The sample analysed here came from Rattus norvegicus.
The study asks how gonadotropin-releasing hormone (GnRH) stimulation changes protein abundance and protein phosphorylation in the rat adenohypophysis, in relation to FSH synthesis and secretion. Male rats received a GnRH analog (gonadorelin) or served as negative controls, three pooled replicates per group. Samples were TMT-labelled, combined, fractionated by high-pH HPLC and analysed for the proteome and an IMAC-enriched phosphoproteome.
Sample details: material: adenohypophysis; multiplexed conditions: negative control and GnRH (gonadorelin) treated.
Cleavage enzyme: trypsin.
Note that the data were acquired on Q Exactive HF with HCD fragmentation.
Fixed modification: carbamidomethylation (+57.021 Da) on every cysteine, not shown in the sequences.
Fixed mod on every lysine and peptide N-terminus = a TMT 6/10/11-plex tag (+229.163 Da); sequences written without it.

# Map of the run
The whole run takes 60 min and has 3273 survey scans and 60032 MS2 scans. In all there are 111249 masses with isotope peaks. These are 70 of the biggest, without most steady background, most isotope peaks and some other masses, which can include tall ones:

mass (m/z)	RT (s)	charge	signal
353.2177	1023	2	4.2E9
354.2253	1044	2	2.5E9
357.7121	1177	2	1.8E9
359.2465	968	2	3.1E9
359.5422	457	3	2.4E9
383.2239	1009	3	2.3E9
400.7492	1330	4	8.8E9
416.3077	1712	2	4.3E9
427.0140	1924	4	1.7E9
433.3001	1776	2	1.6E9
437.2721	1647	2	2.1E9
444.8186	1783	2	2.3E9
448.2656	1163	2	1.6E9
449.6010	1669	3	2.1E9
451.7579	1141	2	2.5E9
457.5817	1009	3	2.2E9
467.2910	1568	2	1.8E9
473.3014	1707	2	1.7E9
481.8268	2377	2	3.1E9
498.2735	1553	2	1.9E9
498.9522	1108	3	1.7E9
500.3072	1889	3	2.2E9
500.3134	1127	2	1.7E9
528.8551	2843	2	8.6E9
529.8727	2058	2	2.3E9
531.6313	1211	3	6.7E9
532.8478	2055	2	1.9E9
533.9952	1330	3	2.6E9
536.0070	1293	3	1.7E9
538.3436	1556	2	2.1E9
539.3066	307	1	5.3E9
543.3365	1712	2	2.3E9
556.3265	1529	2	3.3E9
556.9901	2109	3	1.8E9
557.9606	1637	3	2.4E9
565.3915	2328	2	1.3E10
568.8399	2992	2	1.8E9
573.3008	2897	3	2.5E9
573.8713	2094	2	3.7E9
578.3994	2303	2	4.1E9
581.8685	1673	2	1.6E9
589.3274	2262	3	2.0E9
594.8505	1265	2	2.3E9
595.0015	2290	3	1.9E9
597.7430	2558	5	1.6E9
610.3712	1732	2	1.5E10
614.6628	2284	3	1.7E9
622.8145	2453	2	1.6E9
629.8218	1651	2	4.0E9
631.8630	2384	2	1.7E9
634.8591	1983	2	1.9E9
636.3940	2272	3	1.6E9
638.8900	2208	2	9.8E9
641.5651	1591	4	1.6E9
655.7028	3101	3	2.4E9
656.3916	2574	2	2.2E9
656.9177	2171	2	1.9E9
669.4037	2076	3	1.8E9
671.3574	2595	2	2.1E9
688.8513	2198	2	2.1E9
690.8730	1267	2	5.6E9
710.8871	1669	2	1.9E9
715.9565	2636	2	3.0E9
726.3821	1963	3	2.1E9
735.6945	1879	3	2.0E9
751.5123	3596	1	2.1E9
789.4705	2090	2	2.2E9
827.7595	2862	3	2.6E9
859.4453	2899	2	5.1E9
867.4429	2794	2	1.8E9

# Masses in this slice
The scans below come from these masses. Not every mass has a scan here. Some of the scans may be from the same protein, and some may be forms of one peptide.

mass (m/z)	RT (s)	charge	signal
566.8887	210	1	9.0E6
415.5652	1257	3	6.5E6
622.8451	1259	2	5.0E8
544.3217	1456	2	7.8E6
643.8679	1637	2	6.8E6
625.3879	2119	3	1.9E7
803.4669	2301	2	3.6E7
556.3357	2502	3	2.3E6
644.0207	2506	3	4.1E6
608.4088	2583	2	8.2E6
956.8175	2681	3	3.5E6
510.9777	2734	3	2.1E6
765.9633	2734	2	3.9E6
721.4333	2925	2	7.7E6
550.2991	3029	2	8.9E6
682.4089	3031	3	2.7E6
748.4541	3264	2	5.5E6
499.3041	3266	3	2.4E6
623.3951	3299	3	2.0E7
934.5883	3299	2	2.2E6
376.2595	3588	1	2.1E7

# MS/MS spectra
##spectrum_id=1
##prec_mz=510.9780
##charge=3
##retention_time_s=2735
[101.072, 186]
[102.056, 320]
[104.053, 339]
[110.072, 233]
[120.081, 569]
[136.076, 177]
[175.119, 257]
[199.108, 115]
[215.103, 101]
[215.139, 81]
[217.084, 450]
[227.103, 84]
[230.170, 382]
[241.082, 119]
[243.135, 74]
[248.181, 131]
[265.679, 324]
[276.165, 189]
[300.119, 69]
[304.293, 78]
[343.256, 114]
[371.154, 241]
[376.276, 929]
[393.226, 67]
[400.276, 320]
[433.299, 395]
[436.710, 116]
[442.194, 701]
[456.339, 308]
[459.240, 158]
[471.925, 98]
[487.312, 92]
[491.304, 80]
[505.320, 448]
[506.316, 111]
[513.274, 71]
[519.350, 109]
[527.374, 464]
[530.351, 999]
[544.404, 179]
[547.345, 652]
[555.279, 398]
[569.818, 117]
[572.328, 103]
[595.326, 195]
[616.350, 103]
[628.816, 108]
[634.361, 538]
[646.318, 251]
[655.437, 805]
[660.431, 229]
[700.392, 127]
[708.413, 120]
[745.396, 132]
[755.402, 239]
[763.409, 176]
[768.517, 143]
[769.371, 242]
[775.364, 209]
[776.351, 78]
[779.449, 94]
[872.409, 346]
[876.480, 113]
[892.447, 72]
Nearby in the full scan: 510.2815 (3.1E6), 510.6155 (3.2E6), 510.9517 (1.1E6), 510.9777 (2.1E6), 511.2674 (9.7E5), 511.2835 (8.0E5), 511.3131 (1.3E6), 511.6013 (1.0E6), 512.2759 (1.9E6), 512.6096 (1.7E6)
Plausible peptides:
* LIAQLEEEK	99%
From: Ciliary rootlet coiled-coil, rootletin (Crocc, A0A8I5ZN13)
Assigned peaks: y1 = 376.276, y2 = 505.320, y3 = 634.361, y4 = 763.409, y5 = 876.480, b1 = 343.256, b2 = 456.339, b3 = 527.374, b4 = 655.437, b5 = 768.517, y2-H2O = 487.312, y3-H2O = 616.350, y4-H2O = 745.396, immonium Q = 101.072, immonium E = 102.056, cleaved tag = 230.170

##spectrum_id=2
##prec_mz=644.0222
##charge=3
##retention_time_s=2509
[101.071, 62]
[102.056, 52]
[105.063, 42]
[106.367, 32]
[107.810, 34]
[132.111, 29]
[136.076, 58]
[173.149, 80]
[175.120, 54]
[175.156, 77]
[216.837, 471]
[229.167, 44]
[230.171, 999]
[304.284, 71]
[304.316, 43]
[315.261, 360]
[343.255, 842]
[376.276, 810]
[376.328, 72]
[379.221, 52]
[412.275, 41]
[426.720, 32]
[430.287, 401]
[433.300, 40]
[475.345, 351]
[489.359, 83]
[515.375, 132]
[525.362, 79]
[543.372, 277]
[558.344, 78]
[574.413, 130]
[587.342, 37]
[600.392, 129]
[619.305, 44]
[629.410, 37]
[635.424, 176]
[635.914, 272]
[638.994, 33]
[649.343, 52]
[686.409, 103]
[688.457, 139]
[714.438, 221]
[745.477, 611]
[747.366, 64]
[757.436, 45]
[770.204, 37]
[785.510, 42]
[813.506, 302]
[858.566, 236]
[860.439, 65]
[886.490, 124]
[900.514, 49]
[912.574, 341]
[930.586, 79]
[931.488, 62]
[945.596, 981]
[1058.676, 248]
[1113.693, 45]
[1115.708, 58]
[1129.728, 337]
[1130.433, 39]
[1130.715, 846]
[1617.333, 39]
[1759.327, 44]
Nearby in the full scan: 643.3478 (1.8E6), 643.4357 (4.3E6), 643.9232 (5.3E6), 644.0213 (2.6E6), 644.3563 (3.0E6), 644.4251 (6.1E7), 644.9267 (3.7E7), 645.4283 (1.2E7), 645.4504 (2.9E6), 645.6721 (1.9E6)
Plausible peptides:
* LSGAQAELALQEESVR	99%
From: Ciliary rootlet coiled-coil, rootletin (Crocc, A0A8I5ZN13)
Assigned peaks: y1 = 175.120, y5 = 619.305, y6 = 747.366, y8 = 931.488, b1 = 343.255, b2 = 430.287, b4 = 558.344, b5 = 686.409, b6 = 757.436, b7 = 886.490, b2-H2O = 412.275, a1 = 315.261, immonium Q = 101.071, immonium E = 102.056, cleaved tag = 230.171
Likely also present: ISIGNVVK, charge 2, m/z 644.42; its peaks: y1 = 376.276, y2 = 475.345, b3 = 543.372, y3 = 574.413, b4 = 600.392, y4 = 688.457, b5 = 714.438, y5 = 745.477, b6 = 813.506, y6 = 858.566, b7 = 912.574, y7 = 945.596

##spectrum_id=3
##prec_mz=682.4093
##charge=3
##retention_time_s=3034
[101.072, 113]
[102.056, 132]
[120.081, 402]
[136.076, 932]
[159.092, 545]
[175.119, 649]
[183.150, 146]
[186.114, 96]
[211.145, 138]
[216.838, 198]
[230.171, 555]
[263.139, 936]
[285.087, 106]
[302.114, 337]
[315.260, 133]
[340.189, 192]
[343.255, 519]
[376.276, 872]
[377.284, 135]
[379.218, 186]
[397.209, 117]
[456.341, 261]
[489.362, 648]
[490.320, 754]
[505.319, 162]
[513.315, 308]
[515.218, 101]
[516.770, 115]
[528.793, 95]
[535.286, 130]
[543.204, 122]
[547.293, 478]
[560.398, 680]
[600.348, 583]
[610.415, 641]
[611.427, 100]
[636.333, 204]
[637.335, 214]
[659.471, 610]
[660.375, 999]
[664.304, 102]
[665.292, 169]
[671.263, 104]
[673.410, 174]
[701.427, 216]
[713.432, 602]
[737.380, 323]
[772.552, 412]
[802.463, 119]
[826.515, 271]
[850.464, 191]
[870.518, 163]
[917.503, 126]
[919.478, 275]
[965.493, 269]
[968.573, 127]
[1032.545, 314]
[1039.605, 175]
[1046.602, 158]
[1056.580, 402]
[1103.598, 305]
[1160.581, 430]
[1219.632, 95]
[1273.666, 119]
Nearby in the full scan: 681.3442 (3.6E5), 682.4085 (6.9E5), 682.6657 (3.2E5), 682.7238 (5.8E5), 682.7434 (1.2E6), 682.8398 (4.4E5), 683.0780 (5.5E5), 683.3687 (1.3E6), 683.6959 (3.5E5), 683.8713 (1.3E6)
Plausible peptides:
* FIPNTDDQIIVALK	98%
From: Soluble calcium-activated nucleotidase 1 (Cant1, Q8K4Y7)
Assigned peaks: y1 = 376.276, y2 = 489.362, y3 = 560.398, y4 = 659.471, y5 = 772.552, b2 = 490.320, b4 = 701.427, b5 = 802.463, b6 = 917.503, b8 = 1160.581, b9 = 1273.666, int(PNTDD) = 543.204, int(PNTDDQ) = 671.263, immonium Q = 101.072, immonium F = 120.081, cleaved tag = 230.171

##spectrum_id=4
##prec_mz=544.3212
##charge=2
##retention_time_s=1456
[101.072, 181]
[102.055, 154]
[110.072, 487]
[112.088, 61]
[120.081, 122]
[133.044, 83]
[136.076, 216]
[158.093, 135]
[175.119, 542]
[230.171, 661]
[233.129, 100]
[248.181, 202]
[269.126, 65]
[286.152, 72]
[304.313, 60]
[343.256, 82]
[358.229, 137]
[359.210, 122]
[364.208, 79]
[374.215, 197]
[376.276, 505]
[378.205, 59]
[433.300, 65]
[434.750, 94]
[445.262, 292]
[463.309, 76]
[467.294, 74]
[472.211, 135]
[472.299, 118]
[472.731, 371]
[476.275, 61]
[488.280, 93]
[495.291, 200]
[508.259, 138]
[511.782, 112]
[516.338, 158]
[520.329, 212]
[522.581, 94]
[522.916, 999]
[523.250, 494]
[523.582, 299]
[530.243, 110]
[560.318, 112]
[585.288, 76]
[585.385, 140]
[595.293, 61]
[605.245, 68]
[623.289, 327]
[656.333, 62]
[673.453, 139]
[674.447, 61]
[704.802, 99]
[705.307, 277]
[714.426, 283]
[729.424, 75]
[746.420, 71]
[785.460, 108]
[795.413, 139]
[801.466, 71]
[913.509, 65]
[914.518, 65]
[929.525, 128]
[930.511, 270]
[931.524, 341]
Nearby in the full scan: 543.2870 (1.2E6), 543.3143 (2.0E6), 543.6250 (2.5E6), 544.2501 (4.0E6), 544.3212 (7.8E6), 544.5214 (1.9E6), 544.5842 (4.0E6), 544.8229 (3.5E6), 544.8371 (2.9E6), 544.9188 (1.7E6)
Plausible peptides:
* ELLEAQR	99%
From: Ciliary rootlet coiled-coil, rootletin (Crocc, A0A8I5ZN13)
Assigned peaks: y1 = 175.119, y3 = 374.215, y6 = 729.424, b1 = 359.210, b2 = 472.299, b3 = 585.385, b4 = 714.426, b5 = 785.460, b6 = 913.509, y1-NH3 = 158.093, y2-NH3 = 286.152, immonium Q = 101.072, immonium E = 102.055, immonium R-NH3 = 112.088, cleaved tag = 230.171, b6 iso1 = 914.518

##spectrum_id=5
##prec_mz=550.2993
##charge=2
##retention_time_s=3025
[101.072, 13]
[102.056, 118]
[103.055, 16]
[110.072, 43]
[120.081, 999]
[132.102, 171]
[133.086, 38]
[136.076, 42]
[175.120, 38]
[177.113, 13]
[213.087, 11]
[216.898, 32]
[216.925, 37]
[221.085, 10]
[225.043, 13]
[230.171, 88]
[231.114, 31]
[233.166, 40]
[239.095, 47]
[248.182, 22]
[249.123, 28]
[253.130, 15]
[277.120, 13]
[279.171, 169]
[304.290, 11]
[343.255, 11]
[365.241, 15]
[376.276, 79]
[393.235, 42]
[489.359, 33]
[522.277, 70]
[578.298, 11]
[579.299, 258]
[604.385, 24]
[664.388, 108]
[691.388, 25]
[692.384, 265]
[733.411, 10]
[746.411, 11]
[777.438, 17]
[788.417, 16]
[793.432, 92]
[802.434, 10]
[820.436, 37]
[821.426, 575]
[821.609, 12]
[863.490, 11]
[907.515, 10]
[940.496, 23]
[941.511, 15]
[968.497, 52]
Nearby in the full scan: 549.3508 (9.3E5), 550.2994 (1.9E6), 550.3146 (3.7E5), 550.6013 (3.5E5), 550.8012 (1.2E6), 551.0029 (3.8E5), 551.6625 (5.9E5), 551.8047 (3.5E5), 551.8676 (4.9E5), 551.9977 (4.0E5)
Plausible peptides:
* YEGIEFI	99%
From: Soluble calcium-activated nucleotidase 1 (Cant1, Q8K4Y7)
Assigned peaks: y1 = 132.102, y2 = 279.171, b1 = 393.235, b2 = 522.277, b3 = 579.299, b4 = 692.384, b5 = 821.426, b6 = 968.497, a1 = 365.241, a4 = 664.388, a5 = 793.432, a6 = 940.496, int(EF-CO) = 249.123, int(EF) = 277.120, immonium E = 102.056, immonium F = 120.081, immonium Y = 136.076, cleaved tag = 230.171

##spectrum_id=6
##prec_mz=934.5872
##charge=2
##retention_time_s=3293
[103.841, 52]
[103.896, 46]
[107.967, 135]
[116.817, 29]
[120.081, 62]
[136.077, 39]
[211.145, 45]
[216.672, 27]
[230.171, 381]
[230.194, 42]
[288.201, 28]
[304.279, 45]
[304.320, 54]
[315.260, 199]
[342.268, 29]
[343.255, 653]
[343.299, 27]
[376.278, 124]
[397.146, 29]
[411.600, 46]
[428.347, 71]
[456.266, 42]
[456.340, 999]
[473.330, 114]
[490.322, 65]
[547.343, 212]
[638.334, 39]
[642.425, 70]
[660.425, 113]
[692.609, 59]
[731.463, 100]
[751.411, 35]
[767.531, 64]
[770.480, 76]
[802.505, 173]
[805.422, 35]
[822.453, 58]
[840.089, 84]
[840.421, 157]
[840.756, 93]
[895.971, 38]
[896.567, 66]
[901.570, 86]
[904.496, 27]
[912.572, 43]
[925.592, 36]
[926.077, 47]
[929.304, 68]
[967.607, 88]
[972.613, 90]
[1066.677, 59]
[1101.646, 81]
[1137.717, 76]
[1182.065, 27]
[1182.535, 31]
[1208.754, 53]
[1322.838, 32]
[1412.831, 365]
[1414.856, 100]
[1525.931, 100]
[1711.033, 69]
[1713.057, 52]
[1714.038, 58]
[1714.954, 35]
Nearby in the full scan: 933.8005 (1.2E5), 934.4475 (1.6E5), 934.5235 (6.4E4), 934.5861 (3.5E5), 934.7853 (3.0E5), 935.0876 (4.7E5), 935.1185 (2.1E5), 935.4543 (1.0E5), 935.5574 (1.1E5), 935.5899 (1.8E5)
Plausible peptides:
* ILPTLEAVAALGNK	99%
From: Interleukin enhancer-binding factor 2 (Ilf2, A0A0G2K368)
Assigned peaks: y1 = 376.278, y2 = 490.322, y3 = 547.343, y4 = 660.425, y5 = 731.463, y6 = 802.505, y7 = 901.570, y8 = 972.613, y9 = 1101.646, y12 = 1412.831, y13 = 1525.931, b1 = 343.255, b2 = 456.340, b5 = 767.531, b6 = 896.567, b7 = 967.607, b8 = 1066.677, b9 = 1137.717, b10 = 1208.754, a1 = 315.260, a2 = 428.347, p-H2O(2+) = 925.592, p-NH3(2+) = 926.077, int(LP) = 211.145, cleaved tag = 230.171

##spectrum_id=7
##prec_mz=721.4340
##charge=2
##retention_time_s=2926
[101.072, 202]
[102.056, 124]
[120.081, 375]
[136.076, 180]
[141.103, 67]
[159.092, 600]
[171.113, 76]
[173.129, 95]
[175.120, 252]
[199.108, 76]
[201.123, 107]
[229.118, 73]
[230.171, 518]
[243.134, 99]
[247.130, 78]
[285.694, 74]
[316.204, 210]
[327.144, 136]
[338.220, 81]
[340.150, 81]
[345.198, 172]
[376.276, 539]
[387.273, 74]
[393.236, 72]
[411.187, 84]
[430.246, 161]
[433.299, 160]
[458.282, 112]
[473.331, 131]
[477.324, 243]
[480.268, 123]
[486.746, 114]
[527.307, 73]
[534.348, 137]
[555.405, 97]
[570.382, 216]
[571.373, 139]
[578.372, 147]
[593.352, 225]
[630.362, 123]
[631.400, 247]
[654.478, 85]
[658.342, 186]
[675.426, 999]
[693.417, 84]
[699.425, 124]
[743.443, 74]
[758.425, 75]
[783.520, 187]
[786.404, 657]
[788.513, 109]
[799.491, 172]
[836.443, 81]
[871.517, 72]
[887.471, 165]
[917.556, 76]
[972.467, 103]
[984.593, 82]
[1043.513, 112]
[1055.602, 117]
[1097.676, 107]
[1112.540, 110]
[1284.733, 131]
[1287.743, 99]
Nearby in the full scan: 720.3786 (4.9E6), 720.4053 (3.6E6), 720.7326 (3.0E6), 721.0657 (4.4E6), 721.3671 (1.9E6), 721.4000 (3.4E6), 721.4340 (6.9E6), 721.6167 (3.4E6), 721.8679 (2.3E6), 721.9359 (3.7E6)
Plausible peptides:
* DLLQLGGELVR	90%
From: Ciliary rootlet coiled-coil, rootletin (Crocc, A0A8I5ZN13)
Assigned peaks: y1 = 175.120, y3 = 387.273, y6 = 630.362, y7 = 743.443, y9 = 984.593, y10 = 1097.676, b1 = 345.198, b2 = 458.282, b3 = 571.373, b4 = 699.425, b8 = 1055.602, immonium Q = 101.072, immonium E = 102.056, cleaved tag = 230.171
Likely also present: AEPMQWASLELPTTK, charge 3, m/z 720.73; its peaks: y1 = 376.276, y2 = 477.324, b3 = 527.307, y3 = 578.372, b4 = 658.342, y4 = 675.426, b5 = 786.404, y5 = 788.513, y6 = 917.556

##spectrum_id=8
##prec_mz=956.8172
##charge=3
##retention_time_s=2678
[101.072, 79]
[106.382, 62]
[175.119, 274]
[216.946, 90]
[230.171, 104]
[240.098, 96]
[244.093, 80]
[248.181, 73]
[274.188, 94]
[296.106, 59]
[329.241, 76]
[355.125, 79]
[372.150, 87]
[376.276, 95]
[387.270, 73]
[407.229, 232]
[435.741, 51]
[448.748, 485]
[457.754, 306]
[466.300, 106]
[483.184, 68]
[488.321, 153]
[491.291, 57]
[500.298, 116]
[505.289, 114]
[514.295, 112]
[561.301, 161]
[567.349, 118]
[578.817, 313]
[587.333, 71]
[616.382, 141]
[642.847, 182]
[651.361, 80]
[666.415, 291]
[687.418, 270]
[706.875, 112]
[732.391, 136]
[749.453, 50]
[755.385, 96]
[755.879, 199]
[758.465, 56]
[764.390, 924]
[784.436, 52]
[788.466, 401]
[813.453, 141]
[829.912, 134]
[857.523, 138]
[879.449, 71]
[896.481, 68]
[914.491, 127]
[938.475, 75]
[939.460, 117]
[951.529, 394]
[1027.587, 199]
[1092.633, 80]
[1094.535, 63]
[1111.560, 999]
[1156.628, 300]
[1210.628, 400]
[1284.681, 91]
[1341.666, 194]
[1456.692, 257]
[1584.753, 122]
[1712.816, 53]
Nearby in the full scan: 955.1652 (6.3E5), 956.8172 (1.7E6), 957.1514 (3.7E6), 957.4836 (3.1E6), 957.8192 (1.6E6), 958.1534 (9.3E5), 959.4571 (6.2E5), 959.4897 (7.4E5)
Plausible peptides:
* VHTVM(ox)TLEQQDMVCYTAQTLVR	99%
From: Interleukin enhancer-binding factor 2 (Ilf2, A0A0G2K368)
Assigned peaks: y1 = 175.119, y2 = 274.188, y3 = 387.270, y4 = 488.321, y5 = 616.382, y6 = 687.418, y7 = 788.466, y8 = 951.529, y9 = 1111.560, y10 = 1210.628, y11 = 1341.666, y12 = 1456.692, y13 = 1584.753, y14 = 1712.816, b1 = 329.241, b2 = 466.300, b3 = 567.349, b4 = 666.415, b5 = 813.453, b5(2+) = 407.229, b6 = 914.491, b6(2+) = 457.754, b7 = 1027.587, b7(2+) = 514.295, b8 = 1156.628, b8(2+) = 578.817, b9 = 1284.681, b9(2+) = 642.847, b10(2+) = 706.875, b11(2+) = 764.390, b12(2+) = 829.912, b13(2+) = 879.449, y9-NH3 = 1094.535, b5-CH4SO = 749.453, b6-H2O = 896.481, b6-H2O(2+) = 448.748, b7-H2O(2+) = 505.289, b8-CH4SO = 1092.633, b11-H2O(2+) = 755.385, b11-NH3(2+) = 755.879, int(QD) = 244.093, int(QQD) = 372.150, immonium Q = 101.072, cleaved tag = 230.171

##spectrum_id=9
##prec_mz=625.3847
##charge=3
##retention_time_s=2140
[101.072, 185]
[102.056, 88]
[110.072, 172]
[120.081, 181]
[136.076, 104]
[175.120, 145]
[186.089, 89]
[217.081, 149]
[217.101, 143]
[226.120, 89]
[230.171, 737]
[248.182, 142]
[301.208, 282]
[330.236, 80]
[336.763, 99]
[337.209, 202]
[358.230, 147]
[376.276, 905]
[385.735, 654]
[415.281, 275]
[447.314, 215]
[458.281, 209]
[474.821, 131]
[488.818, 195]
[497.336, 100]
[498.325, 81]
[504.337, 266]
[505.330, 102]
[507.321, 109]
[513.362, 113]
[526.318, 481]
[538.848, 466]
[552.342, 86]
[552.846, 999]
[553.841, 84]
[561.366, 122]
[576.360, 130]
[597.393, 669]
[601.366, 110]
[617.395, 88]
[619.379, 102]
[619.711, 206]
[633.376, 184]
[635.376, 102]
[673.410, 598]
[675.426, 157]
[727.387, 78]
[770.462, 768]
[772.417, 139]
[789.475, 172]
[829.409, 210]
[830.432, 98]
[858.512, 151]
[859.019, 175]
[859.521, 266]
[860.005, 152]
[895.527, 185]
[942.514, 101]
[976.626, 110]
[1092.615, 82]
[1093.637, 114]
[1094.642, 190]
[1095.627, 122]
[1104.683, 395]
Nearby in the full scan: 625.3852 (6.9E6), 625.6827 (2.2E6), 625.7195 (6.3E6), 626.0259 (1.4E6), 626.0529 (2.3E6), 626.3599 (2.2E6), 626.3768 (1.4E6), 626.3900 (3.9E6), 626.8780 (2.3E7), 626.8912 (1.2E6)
Plausible peptides:
* KIEFQPPEAK	99%
From: (E3-independent) E2 ubiquitin-conjugating enzyme (Ube2o, A0A8I6A0W6)
Assigned peaks: y1 = 376.276, y2 = 447.314, y3 = 576.360, y4 = 673.410, y4(2+) = 337.209, y5 = 770.462, y5(2+) = 385.735, b3(2+) = 415.281, b4 = 976.626, b4(2+) = 488.818, b5 = 1104.683, b5(2+) = 552.846, b6(2+) = 601.366, p-H2O(3+) = 619.379, p-NH3(3+) = 619.711, int(QP) = 226.120, immonium Q = 101.072, immonium E = 102.056, immonium F = 120.081, cleaved tag = 230.171

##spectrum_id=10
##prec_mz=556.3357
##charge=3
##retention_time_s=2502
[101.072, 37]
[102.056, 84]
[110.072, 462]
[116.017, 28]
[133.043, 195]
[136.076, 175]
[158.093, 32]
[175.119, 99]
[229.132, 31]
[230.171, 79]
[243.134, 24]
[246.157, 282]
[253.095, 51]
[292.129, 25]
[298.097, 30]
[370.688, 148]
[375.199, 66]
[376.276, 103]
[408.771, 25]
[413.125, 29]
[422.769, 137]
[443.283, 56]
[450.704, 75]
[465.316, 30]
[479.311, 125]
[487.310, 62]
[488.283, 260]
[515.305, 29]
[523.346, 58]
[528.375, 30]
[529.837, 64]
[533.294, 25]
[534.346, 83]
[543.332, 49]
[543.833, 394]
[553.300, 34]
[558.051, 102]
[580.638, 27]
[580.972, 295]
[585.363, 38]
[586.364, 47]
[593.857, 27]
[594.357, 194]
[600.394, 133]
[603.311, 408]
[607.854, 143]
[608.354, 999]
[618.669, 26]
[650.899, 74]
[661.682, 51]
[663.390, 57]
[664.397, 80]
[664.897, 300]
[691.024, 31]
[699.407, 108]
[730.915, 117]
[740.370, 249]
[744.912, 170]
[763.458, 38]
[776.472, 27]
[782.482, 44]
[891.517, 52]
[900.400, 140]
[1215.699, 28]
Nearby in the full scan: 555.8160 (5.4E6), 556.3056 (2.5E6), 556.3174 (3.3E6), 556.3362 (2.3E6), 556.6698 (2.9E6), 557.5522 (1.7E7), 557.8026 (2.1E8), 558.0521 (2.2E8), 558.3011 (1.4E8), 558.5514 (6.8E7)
Plausible peptides:
* TGVIYQIEGTK	90%
From: Soluble calcium-activated nucleotidase 1 (Cant1, Q8K4Y7)
Assigned peaks: y1 = 376.276, y3 = 534.346, y4 = 663.390, y5 = 776.472, b3 = 487.310, b4 = 600.394, b5 = 763.458, b6 = 891.517, immonium Q = 101.072, immonium E = 102.056, immonium Y = 136.076, cleaved tag = 230.171

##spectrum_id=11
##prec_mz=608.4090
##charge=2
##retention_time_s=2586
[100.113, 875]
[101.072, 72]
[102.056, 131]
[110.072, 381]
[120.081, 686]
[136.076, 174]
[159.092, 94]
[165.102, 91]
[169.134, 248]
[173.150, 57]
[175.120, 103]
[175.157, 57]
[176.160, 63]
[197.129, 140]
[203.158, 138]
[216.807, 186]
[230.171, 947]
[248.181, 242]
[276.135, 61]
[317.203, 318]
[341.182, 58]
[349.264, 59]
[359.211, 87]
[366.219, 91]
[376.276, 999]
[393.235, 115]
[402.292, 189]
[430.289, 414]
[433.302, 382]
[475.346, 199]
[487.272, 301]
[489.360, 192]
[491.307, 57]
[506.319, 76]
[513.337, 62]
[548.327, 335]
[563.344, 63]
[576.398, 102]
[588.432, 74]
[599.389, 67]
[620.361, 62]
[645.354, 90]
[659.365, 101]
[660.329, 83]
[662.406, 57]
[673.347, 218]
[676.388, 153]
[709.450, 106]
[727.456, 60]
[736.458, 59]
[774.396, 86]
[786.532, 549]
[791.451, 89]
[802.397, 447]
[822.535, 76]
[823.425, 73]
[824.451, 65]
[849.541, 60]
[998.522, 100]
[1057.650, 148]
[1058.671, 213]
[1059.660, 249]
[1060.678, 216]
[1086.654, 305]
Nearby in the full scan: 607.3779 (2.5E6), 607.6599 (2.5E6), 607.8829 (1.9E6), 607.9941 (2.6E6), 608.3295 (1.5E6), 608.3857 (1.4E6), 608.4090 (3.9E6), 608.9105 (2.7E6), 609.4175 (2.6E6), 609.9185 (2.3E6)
Plausible peptides:
* SIPLSIK	45%
* SLPLSLK	5%
I/L variants: identical fragment masses.
From: (E3-independent) E2 ubiquitin-conjugating enzyme (Ube2o, A0A8I6A0W6), if the peptide is right
Assigned peaks under the best match: y1 = 376.276, y2 = 489.360, y3 = 576.398, y5 = 786.532, b1 = 317.203, b2 = 430.289, b5 = 727.456, b5-H2O = 709.450, b6-H2O = 822.535, a2 = 402.292, cleaved tag = 230.171
Likely also present: EQWEPVFQDGK, charge 3, m/z 607.66; its peaks: y2 = 433.302, b2 = 487.272, y3 = 548.327, y4 = 676.388, b4 = 802.397, b6 = 998.522

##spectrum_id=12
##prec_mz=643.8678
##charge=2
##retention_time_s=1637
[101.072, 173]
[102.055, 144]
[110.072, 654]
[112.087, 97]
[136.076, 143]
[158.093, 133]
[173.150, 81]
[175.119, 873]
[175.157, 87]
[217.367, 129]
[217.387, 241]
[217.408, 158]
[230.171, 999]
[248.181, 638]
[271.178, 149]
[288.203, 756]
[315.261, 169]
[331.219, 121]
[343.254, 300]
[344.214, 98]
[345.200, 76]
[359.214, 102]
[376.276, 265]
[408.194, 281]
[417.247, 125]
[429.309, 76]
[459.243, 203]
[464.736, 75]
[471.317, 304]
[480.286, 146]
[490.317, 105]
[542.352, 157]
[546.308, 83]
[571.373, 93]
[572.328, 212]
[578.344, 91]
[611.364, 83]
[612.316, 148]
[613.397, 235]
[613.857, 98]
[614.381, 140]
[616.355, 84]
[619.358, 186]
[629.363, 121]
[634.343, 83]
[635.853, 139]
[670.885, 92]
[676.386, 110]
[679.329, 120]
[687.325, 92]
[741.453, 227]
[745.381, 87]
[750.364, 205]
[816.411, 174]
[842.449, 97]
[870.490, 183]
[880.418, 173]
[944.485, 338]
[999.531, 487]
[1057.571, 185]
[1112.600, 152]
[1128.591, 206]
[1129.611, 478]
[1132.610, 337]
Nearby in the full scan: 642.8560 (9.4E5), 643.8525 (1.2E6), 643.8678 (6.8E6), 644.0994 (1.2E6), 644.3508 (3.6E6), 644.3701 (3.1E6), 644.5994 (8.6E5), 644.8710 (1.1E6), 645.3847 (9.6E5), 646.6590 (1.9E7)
Plausible peptides:
* LQAAQEELR	99%
From: Ciliary rootlet coiled-coil, rootletin (Crocc, A0A8I5ZN13)
Assigned peaks: y1 = 175.119, y2 = 288.203, y3 = 417.247, y6 = 745.381, y7 = 816.411, y8 = 944.485, b1 = 343.254, b2 = 471.317, b3 = 542.352, b4 = 613.397, b5 = 741.453, b6 = 870.490, b7 = 999.531, b8 = 1112.600, y1-NH3 = 158.093, y2-NH3 = 271.178, a1 = 315.261, immonium Q = 101.072, immonium E = 102.055, immonium R-NH3 = 112.087, cleaved tag = 230.171

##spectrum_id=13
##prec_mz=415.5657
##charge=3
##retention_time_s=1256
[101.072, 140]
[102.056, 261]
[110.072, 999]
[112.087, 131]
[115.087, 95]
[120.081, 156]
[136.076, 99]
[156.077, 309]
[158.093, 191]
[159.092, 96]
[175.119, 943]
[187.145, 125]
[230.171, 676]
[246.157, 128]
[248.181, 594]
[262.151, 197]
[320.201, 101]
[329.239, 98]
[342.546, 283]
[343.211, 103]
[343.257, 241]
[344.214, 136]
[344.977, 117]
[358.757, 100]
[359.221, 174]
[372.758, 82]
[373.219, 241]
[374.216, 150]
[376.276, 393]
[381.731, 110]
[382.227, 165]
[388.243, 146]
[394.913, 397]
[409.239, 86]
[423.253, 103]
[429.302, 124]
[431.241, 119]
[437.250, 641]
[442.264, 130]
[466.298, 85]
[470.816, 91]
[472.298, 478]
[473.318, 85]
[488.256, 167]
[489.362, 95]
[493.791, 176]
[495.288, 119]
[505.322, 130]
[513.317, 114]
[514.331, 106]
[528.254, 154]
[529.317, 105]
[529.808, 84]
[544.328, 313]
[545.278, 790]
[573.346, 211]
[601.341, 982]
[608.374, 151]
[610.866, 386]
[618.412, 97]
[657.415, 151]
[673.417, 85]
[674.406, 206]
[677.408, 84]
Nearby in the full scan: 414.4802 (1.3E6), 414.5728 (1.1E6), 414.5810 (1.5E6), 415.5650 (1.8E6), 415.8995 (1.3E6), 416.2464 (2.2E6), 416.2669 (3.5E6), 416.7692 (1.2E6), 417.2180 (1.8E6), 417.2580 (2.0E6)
Plausible peptides:
* LEEVGNQAR	99%
From: Apolipoprotein E (Apoe, P02650)
Assigned peaks: y1 = 175.119, y2 = 246.157, y3 = 374.216, y4 = 488.256, y5 = 545.278, b1 = 343.257, b2 = 472.298, b3 = 601.341, y1-NH3 = 158.093, y5-NH3 = 528.254, a3 = 573.346, immonium Q = 101.072, immonium E = 102.056, immonium R-NH3 = 112.087, cleaved tag = 230.171

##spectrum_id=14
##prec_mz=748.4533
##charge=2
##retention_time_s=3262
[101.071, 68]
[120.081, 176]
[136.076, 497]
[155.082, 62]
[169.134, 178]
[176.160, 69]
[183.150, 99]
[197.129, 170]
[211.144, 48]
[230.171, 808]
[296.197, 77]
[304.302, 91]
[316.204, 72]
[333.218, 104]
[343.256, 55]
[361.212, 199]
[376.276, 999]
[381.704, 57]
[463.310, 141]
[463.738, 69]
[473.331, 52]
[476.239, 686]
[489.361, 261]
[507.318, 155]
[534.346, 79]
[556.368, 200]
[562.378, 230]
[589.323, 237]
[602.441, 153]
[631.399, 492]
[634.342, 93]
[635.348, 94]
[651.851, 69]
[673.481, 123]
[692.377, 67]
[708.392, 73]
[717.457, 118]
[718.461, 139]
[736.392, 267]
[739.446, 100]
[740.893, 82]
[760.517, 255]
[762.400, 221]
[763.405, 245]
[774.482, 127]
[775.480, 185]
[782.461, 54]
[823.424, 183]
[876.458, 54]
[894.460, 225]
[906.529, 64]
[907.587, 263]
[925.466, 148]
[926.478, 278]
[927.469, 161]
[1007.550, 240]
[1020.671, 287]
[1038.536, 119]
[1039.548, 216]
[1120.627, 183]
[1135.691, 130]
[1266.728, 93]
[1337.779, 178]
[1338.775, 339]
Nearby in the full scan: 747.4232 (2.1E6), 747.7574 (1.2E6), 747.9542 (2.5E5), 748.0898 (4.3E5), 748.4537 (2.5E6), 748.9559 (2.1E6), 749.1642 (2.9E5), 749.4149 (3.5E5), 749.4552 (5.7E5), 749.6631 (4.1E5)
Plausible peptides:
* MDLFSALIK	99%
From: (E3-independent) E2 ubiquitin-conjugating enzyme (Ube2o, A0A8I6A0W6)
Assigned peaks: y1 = 376.276, y2 = 489.361, y3 = 602.441, y4 = 673.481, y5 = 760.517, y6 = 907.587, y7 = 1020.671, y8 = 1135.691, b1 = 361.212, b2 = 476.239, b3 = 589.323, b4 = 736.392, b5 = 823.424, b6 = 894.460, b7 = 1007.550, b8 = 1120.627, b6-H2O = 876.458, a1 = 333.218, a4 = 708.392, p-H2O(2+) = 739.446, immonium F = 120.081, cleaved tag = 230.171

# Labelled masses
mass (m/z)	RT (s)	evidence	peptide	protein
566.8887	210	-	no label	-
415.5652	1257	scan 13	LEEVGNQAR	Apoe
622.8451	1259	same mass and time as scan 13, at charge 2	LEEVGNQAR	Apoe
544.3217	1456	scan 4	ELLEAQR	Crocc
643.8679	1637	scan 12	LQAAQEELR	Crocc
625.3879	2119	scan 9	KIEFQPPEAK	Ube2o
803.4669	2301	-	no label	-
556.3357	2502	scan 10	TGVIYQIEGTK	Cant1
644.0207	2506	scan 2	LSGAQAELALQEESVR	Crocc
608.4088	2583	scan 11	SIPLSIK (only a guess)	Ube2o, if the peptide is right
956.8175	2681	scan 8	VHTVM(ox)TLEQQDMVCYTAQTLVR	Ilf2
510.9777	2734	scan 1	LIAQLEEEK	Crocc
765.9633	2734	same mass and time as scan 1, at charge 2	LIAQLEEEK	Crocc
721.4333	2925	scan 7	DLLQLGGELVR	Crocc
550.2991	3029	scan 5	YEGIEFI	Cant1
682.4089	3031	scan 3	FIPNTDDQIIVALK	Cant1
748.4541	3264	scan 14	MDLFSALIK	Ube2o
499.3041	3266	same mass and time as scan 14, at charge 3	MDLFSALIK	Ube2o
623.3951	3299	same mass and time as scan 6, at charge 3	ILPTLEAVAALGNK	Ilf2
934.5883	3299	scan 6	ILPTLEAVAALGNK	Ilf2
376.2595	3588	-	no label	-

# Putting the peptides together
- Scans 1, 2, 4, 7 and 12: 5 peptides of Ciliary rootlet coiled-coil, rootletin (Crocc, A0A8I5ZN13). These scans cover residues 322-332, 631-639, 760-768, 1178-1184 and 1568-1583 of its 2015 residues.
- Scans 3, 5 and 10: 3 peptides of Soluble calcium-activated nucleotidase 1 (Cant1, Q8K4Y7). These scans cover residues 186-196, 351-364 and 397-403 of its 403 residues.
- Scans 6 and 8: 2 peptides of Interleukin enhancer-binding factor 2 (Ilf2, A0A0G2K368). These scans cover residues 128-141 and 298-319 of its 390 residues.
- Scans 9 and 14: 2 peptides of (E3-independent) E2 ubiquitin-conjugating enzyme (Ube2o, A0A8I6A0W6). These scans cover residues 943-952 and 982-990 of its 1291 residues. Scan 11 may belong here too.